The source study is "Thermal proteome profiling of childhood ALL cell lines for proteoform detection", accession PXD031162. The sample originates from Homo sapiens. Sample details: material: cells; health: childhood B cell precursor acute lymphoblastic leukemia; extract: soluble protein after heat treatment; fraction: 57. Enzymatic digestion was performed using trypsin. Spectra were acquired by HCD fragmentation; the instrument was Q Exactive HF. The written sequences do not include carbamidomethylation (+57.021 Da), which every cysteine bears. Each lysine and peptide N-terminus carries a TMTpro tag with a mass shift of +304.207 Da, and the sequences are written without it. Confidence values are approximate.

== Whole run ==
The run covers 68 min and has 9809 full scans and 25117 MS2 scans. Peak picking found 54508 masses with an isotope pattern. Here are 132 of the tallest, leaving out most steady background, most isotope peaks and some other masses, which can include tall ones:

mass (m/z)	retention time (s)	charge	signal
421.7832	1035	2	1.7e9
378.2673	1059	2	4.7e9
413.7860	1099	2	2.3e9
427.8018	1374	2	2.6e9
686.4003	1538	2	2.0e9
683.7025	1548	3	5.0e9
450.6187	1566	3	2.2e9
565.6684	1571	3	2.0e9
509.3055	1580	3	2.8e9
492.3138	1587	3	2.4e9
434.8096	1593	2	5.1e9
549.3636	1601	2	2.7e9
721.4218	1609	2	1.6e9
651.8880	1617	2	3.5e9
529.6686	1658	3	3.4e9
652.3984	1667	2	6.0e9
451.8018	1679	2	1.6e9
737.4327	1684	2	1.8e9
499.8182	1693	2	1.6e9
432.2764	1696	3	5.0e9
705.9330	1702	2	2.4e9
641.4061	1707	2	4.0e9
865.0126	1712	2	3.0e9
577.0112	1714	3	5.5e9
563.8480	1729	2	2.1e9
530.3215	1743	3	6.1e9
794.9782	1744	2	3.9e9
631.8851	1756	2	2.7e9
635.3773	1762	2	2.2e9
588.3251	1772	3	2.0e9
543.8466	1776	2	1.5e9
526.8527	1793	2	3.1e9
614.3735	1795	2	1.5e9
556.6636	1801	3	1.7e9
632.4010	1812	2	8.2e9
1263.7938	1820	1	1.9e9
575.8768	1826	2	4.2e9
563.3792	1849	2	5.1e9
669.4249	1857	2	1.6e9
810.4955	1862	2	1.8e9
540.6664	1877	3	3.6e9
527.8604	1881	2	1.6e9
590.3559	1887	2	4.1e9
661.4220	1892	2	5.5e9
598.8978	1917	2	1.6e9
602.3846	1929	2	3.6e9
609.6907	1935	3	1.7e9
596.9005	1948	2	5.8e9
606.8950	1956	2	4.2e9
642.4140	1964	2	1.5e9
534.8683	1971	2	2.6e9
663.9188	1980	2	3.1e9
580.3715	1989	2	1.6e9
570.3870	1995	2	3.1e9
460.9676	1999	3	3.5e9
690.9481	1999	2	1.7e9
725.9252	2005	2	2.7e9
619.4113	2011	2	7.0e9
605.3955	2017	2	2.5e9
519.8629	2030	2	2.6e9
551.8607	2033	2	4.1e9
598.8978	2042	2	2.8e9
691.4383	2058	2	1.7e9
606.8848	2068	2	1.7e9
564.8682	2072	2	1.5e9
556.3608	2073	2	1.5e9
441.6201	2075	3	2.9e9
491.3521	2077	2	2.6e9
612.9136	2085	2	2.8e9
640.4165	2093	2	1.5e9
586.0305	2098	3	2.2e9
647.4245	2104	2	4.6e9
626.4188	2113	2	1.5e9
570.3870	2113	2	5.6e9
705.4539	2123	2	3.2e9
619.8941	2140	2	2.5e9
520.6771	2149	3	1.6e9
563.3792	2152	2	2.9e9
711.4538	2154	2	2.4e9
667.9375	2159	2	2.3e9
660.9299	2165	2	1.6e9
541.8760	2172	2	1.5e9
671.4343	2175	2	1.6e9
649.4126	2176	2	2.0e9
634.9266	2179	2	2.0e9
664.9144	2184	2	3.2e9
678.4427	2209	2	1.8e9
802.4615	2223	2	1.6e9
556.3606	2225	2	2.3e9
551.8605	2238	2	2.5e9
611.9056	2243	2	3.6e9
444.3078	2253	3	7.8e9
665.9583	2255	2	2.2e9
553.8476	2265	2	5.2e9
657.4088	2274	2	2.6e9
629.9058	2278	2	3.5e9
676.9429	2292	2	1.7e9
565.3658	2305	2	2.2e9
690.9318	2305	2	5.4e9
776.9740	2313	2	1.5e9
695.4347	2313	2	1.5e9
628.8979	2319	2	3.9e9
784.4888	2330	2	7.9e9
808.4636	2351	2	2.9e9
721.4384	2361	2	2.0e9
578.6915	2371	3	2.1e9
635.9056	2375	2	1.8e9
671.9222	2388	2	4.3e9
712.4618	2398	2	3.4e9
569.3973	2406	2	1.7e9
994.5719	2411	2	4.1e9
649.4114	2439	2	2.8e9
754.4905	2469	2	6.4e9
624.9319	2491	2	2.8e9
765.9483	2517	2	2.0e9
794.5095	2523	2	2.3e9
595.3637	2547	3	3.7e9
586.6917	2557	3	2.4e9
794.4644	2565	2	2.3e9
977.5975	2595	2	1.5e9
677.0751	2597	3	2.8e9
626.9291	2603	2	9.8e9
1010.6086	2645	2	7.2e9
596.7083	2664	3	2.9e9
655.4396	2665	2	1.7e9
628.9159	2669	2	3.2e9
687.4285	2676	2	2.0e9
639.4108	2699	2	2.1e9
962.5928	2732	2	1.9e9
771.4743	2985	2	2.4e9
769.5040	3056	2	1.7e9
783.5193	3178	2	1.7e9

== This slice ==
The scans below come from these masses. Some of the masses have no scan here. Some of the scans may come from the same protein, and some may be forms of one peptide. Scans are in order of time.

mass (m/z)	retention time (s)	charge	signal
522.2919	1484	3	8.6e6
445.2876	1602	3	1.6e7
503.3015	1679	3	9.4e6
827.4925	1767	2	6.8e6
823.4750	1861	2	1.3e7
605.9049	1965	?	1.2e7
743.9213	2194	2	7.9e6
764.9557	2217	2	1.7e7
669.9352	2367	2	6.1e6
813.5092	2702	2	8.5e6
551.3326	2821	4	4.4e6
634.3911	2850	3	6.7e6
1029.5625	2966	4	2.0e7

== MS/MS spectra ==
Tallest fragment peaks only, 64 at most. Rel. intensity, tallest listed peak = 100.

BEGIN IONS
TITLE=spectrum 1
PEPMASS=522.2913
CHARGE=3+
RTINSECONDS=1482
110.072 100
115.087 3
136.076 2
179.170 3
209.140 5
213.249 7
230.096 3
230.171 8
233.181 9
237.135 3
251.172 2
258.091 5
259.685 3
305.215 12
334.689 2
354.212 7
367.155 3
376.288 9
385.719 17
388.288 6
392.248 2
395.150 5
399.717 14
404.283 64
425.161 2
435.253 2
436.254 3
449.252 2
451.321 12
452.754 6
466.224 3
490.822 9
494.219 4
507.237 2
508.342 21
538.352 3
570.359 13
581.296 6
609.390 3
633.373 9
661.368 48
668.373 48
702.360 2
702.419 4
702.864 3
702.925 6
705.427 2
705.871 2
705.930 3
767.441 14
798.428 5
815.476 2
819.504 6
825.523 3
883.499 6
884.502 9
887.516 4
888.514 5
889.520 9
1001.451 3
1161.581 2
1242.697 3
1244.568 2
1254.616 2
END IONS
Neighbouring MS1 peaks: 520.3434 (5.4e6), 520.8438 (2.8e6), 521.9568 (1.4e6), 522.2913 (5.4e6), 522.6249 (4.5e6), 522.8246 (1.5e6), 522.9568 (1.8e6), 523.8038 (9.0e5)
Fragment matches:
- y1+, 451.321
- y2+, 508.342
- y3+, 668.373
- y3++, 334.689
- y4+, 767.441
- y5++, 452.754
- y7+, 1161.581
- y7++, 581.296
- b1+, 404.283
- b3+, 661.368
- b4+, 798.428
- b4++, 399.717
- b5++, 449.252
- a1+, 376.288
- a3+, 633.373
- internal HV-CO, 209.140
- internal PC-CO, 230.096
- internal HV, 237.135
- internal PC, 258.091
- internal PCH, 395.150
- internal PCHV, 494.219
- immonium H, 110.072
- intact tag, 305.215
Peptide call: VPCHVCGK [99%]

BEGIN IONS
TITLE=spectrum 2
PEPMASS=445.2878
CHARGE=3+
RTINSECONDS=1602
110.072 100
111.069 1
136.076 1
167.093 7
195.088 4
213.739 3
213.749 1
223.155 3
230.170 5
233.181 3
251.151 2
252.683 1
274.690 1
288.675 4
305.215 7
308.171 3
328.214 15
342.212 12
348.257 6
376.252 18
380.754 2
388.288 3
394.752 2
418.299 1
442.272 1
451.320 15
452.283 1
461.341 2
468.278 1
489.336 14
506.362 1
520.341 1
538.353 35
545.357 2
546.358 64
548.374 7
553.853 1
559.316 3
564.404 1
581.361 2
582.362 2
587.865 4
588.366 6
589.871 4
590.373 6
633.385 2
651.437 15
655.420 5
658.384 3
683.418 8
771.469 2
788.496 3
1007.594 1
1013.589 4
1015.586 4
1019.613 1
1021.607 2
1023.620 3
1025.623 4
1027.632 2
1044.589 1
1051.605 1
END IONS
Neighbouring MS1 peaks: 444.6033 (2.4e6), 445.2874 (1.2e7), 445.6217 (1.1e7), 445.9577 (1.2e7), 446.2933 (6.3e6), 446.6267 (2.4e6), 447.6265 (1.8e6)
Fragment matches:
- y1+, 451.320
- y2+, 538.353
- y3+, 651.437
- y4+, 788.496
- y4++, 394.752
- b1+, 376.252
- b2+, 489.336
- b3+, 546.358
- b4+, 683.418
- b4++, 342.212
- b6++, 442.272
- y2-H2O+, 520.341
- y4-NH3+, 771.469
- a1+, 348.257
- a2+, 461.341
- a4+, 655.420
- internal GH-CO, 167.093
- internal GH, 195.088
- internal HL-CO, 223.155
- internal HL, 251.151
- internal IGH, 308.171
- immonium H, 110.072
- intact tag, 305.215
Peptide call: AIGHLSK [99%]

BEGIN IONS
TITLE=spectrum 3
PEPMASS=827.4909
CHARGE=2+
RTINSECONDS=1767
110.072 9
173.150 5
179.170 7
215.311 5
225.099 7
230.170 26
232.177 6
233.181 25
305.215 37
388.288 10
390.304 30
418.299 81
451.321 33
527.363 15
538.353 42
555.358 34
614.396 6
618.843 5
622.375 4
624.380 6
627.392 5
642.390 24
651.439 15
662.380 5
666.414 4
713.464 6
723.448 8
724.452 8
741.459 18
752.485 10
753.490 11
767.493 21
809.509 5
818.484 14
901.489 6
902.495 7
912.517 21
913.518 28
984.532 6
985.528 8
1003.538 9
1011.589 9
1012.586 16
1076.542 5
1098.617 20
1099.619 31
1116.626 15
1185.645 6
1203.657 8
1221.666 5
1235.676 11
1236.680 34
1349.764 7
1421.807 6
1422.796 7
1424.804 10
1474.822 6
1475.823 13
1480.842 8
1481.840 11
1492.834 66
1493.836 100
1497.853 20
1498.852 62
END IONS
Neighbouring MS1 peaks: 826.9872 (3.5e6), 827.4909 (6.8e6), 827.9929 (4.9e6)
Fragment matches:
- y1+, 451.321
- y2+, 538.353
- y3+, 651.439
- y4+, 752.485
- y5+, 912.517
- y6+, 1011.589
- y7+, 1098.617
- y8+, 1235.676
- b1+, 418.299
- b2+, 555.358
- b3+, 642.390
- b4+, 741.459
- b5+, 901.489
- b3-H2O+, 624.380
- b4-H2O+, 723.448
- b6-H2O+, 984.532
- a1+, 390.304
- a2+, 527.363
- a3+, 614.396
- a4+, 713.464
- immonium H, 110.072
- intact tag, 305.215
- b4-H2O+ 13C, 724.452
- y4+ 13C, 753.490
- b5+ 13C, 902.495
- y5+ 13C, 913.518
- b6-H2O+ 13C, 985.528
- y6+ 13C, 1012.586
- y7+ 13C, 1099.619
- y8+ 13C, 1236.680
Peptide call: LHSVCTLSK via the M+1 peak [99%]

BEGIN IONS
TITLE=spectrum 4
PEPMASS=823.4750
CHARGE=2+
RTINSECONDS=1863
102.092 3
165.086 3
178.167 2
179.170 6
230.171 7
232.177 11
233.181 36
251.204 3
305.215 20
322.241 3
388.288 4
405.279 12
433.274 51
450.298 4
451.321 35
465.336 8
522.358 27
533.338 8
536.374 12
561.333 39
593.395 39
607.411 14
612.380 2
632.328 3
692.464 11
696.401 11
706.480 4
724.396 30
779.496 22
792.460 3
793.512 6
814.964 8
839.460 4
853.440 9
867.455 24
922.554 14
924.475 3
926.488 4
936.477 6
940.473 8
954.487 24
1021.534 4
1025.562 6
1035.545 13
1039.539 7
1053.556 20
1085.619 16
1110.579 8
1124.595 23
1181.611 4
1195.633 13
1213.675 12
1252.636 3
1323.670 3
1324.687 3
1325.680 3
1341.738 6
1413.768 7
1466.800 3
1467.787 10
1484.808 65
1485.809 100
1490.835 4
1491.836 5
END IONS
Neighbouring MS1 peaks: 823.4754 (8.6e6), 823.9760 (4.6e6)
Fragment matches:
- y1+, 451.321
- y2+, 522.358
- y3+, 593.395
- y4+, 692.464
- y5+, 779.496
- y6+, 922.554
- y7+, 1085.619
- y8+, 1213.675
- b1+, 433.274
- b2+, 561.333
- b3+, 724.396
- b4+, 867.455
- b5+, 954.487
- b6+, 1053.556
- b7+, 1124.595
- b8+, 1195.633
- b5-H2O+, 936.477
- b6-H2O+, 1035.545
- a1+, 405.279
- a2+, 533.338
- a3+, 696.401
- a4+, 839.460
- a5+, 926.488
- a6+, 1025.562
- p-NH3++, 814.964
- intact tag, 305.215
Peptide call: QQYE(+14.02)SVAAK [90%]

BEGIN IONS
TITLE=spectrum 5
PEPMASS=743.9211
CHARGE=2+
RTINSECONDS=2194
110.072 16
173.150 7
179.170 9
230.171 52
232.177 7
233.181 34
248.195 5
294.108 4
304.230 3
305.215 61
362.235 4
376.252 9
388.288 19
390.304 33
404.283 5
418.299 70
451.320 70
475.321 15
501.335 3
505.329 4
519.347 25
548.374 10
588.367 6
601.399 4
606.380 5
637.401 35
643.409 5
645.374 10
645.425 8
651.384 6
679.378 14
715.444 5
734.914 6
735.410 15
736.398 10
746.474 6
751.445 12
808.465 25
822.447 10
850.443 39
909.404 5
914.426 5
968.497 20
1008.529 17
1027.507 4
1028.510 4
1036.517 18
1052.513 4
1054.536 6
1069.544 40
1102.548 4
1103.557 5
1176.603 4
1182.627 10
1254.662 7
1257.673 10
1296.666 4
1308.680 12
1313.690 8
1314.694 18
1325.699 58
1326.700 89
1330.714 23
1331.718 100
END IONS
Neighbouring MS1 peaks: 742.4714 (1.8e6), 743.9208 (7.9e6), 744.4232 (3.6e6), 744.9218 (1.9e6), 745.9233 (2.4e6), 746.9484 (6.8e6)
Fragment matches:
- y1+, 451.320
- y2+, 637.401
- y3+, 751.445
- y4+, 808.465
- y5+, 968.497
- y6+, 1069.544
- b1+, 418.299
- b2+, 519.347
- b3+, 679.378
- b4+, 736.398
- b5+, 850.443
- b6+, 1036.517
- y6-NH3+, 1052.513
- b2-H2O+, 501.335
- a1+, 390.304
- a3+, 651.384
- a5+, 822.447
- a6+, 1008.529
- p-H2O++, 734.914
- p-NH3++, 735.410
- intact tag, 305.215
Peptide call: LTCGNWK [99%]

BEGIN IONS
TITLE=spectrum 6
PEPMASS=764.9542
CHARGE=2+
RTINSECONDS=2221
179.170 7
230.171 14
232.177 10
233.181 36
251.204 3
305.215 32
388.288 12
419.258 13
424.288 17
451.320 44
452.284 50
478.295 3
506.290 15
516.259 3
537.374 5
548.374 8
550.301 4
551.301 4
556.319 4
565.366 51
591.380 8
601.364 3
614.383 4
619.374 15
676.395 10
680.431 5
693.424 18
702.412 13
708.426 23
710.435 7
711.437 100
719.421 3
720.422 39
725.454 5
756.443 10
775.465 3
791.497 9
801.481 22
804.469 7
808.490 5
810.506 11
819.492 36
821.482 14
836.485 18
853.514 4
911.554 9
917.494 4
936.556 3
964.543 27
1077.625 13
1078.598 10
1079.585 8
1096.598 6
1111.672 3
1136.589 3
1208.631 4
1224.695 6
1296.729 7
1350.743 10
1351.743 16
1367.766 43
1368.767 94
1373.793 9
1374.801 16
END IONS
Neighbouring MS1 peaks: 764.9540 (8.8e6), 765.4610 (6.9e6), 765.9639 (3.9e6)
Fragment matches:
- y1+, 451.320
- y3+, 693.424
- y4+, 821.482
- y6+, 1077.625
- b1+, 452.284
- b2+, 565.366
- b3+, 708.426
- b4+, 836.485
- b5+, 964.543
- y3-NH3+, 676.395
- a1+, 424.288
- a2+, 537.374
- a3+, 680.431
- a4+, 808.490
- p-NH3++, 756.443
- intact tag, 305.215
Peptide call: FLE(+14.02)QQNK [85%]

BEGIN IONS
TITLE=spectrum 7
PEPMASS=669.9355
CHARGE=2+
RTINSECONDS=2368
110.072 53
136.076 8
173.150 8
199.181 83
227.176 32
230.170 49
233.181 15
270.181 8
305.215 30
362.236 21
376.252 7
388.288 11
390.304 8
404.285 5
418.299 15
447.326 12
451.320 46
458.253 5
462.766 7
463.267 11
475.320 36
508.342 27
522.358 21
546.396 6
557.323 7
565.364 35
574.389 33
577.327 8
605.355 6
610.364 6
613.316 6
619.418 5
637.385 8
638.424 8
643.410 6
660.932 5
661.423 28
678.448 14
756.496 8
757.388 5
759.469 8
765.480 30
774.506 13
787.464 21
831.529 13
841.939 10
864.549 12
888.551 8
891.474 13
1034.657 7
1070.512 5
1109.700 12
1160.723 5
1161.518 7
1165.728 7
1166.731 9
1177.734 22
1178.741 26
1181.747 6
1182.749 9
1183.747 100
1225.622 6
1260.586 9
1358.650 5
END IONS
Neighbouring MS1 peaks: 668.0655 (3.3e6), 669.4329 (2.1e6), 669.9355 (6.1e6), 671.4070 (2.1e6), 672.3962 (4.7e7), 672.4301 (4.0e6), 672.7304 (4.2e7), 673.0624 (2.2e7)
Fragment matches:
- y1+, 451.320
- y2+, 508.342
- y3+, 565.364
- y4+, 678.448
- y5+, 765.480
- y6+, 864.549
- b1+, 362.236
- b2+, 475.320
- b3+, 574.389
- b4+, 661.423
- b5+, 774.506
- b6+, 831.529
- b7+, 888.551
- b4-H2O+, 643.410
- b5-H2O+, 756.496
- a2+, 447.326
- a3+, 546.396
- p-H2O++, 660.932
- intact tag, 305.215
Peptide call: GLVSLGGK [99%]

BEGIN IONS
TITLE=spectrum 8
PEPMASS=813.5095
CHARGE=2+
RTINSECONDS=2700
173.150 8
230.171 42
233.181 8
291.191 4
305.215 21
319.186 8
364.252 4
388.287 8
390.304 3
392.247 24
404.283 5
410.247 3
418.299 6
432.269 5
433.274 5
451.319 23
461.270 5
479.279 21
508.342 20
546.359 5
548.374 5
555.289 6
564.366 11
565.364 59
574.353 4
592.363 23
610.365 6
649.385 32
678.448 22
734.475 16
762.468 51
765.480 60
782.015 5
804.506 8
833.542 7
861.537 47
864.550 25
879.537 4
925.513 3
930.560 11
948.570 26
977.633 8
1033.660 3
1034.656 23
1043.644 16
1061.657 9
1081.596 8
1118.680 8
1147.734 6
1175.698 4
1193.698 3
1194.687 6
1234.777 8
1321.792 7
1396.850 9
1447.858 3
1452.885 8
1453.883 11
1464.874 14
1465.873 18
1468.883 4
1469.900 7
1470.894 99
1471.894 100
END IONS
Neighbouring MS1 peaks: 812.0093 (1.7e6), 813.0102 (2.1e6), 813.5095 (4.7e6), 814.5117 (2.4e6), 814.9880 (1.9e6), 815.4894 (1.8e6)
Relative to scan 7, this peptide measures about 287.15 Da heavier. The peaks in common include that scan's y1+, y2+, y3+, y4+, y5+ and y6+. Shifted by that mass: that scan's b1+ to 649.385 (b4+ here), b2+ to 762.468 (b5+ here), b3+ to 861.537 (b6+ here), b4+ to 948.570 (b7+ here), b5+ to 1061.657 (b8+ here).
Fragment matches:
- y1+, 451.319
- y2+, 508.342
- y3+, 565.364
- y4+, 678.448
- y5+, 765.480
- y6+, 864.550
- y7+, 977.633
- y8+, 1034.656
- y9+, 1147.734
- y10+, 1234.777
- b1+, 392.247
- b2+, 479.279
- b3+, 592.363
- b4+, 649.385
- b5+, 762.468
- b6+, 861.537
- b7+, 948.570
- b8+, 1061.657
- b9+, 1118.680
- b10+, 1175.698
- b2-H2O+, 461.270
- b3-H2O+, 574.353
- b7-H2O+, 930.560
- b8-H2O+, 1043.644
- a1+, 364.252
- a3+, 564.366
- a5+, 734.475
- a6+, 833.542
- a8+, 1033.660
- p-H2O++, 804.506
- intact tag, 305.215
Peptide call: SSLGLVSLGGK [99%]

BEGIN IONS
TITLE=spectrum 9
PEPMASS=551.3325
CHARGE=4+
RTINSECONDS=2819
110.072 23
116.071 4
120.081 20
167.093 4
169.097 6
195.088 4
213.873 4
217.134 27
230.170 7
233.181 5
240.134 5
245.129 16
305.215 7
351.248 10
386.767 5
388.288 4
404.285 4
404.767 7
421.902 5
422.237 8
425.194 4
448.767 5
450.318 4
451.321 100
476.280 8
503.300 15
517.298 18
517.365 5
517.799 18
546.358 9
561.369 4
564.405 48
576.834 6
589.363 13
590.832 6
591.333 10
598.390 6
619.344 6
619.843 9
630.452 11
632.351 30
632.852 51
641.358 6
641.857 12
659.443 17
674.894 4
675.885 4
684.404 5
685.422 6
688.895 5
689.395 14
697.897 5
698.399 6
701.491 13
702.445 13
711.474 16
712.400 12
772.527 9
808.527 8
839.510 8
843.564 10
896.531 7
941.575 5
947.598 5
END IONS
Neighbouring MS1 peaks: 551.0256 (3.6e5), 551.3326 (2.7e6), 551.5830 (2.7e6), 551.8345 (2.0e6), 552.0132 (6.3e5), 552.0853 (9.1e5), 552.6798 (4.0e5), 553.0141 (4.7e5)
Fragment matches:
- y1+, 451.321
- y2+, 564.405
- y3+, 711.474
- y4+, 808.527
- y4++, 404.767
- b2+, 476.280
- b3+, 589.363
- b4+, 702.445
- b5+, 839.510
- b6+, 896.531
- b6++, 448.767
- b7++, 517.298
- b8++, 590.832
- b9++, 641.358
- b10++, 697.897
- b4-NH3+, 685.422
- b9-H2O++, 632.351
- b10-H2O++, 688.895
- a3+, 561.369
- internal HG-CO, 167.093
- internal HG, 195.088
- internal PF-CO, 217.134
- internal PF, 245.129
- immonium H, 110.072
- immonium F, 120.081
- intact tag, 305.215
- b7++ 13C, 517.799
- b10++ 13C, 698.399
Peptide call: NGLLHGHFTLPFLK [99%]

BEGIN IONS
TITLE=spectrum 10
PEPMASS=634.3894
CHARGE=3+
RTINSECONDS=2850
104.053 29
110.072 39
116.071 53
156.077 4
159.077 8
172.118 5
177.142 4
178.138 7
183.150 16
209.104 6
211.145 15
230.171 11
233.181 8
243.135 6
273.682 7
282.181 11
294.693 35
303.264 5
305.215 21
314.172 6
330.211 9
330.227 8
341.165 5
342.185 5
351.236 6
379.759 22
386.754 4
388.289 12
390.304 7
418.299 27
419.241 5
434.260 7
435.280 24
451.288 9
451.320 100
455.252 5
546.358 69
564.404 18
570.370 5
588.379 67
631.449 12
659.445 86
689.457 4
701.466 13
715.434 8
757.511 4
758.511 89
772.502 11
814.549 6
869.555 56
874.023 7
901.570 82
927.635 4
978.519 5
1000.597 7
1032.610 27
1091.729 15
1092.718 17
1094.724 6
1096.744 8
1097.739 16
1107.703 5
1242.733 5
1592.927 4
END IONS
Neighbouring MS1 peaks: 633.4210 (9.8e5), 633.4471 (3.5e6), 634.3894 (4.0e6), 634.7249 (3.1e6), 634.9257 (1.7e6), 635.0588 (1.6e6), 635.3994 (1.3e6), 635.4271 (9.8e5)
Fragment matches:
- y1+, 451.320
- y2+, 588.379
- y2++, 294.693
- y3++, 330.211
- y4+, 772.502
- y4++, 386.754
- y5+, 869.555
- y5++, 435.280
- y6+, 1000.597
- b1+, 418.299
- b2+, 546.358
- b3+, 659.445
- b4+, 758.511
- b5+, 901.570
- b6+, 1032.610
- y2-H2O+, 570.370
- a1+, 390.304
- a3+, 631.449
- internal PL-CO, 183.150
- internal AH, 209.104
- internal PL, 211.145
- internal VE(+14.02), 243.135
- internal PLA, 282.181
- internal MPL, 342.185
- internal PLAH, 419.241
- immonium M, 104.053
- immonium H, 110.072
- intact tag, 305.215
Peptide call: LQIVE(+14.02)MPLAHK [90%]

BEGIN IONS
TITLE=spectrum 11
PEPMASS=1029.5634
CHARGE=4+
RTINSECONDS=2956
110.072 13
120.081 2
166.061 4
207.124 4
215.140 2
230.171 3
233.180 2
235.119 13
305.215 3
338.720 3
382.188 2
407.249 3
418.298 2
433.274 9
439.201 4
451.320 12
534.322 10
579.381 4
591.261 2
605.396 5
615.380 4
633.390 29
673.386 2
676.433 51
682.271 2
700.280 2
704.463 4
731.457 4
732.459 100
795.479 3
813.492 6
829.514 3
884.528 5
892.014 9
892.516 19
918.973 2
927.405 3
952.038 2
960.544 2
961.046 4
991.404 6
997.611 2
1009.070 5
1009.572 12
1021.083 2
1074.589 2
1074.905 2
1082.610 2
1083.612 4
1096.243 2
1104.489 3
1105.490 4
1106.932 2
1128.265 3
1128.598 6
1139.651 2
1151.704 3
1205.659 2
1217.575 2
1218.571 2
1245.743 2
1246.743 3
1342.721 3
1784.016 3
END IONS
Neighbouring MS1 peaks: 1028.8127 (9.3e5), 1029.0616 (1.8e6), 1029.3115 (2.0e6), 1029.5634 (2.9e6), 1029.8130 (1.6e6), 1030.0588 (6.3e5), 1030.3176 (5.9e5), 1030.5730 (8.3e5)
Fragment matches:
- y1+, 451.320
- y2+, 579.381
- y3+, 676.433
- y3++, 338.720
- y4+, 813.492
- y4++, 407.249
- y5+, 884.528
- y6+, 997.611
- y13++, 892.014
- y14++, 960.544
- y15++, 1009.070
- y16++, 1082.610
- b1+, 433.274
- b2+, 534.322
- b3+, 633.390
- b4+, 732.459
- b5+, 829.514
- y4-H2O+, 795.479
- y14-NH3++, 952.038
- b3-H2O+, 615.380
- a3+, 605.396
- a4+, 704.463
- internal PH-CO, 207.124
- internal PH, 235.119
- internal FPH, 382.188
- internal PPPM(+15.99), 439.201
- internal PPPM(+15.99)CT, 700.280
- immonium H, 110.072
- immonium F, 120.081
- intact tag, 305.215
- y13++ 13C, 892.516
- y14++ 13C, 961.046
- y15++ 13C, 1009.572
Peptide call: QTVVPPPM(+15.99)CTYQLLFPHPVNQVTFLAHPQK via the M+3 peak [95%]

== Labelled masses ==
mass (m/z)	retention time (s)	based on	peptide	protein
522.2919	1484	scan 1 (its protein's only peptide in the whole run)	VPCHVCGK	MAZ (rests on one peptide)
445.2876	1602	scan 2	AIGHLSK	ELP1
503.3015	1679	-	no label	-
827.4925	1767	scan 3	LHSVCTLSK via the M+1 peak	UMPS
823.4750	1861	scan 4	QQYE(+14.02)SVAAK	VIM
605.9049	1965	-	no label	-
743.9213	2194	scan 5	LTCGNWK	ELP1
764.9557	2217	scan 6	FLE(+14.02)QQNK	VIM (or a close relative)
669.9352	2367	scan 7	GLVSLGGK	SERPINH1
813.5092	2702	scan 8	SSLGLVSLGGK	SERPINH1
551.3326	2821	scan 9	NGLLHGHFTLPFLK	ELP1
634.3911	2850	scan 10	LQIVE(+14.02)MPLAHK	SERPINH1
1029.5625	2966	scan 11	QTVVPPPM(+15.99)CTYQLLFPHPVNQVTFLAHPQK via the M+3 peak	ELP1

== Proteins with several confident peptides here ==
- Scans 2, 5, 9 and 11: 4 peptides of Elongator complex protein 1 (ELP1, O95163). These scans cover residues 271-284, 406-435, 946-952 and 1023-1029 of its 1332 residues.
- Scans 4 and 6: 2 peptides of Vimentin (VIM, P08670). These scans cover residues 123-129 and 274-282 of its 466 residues. 1 of the peptides could also come from a close relative.
- Scans 7, 8 and 10: 3 peptides of Serpin H1 (SERPINH1, P50454). These scans cover residues 76-86 and 253-263 of its 418 residues.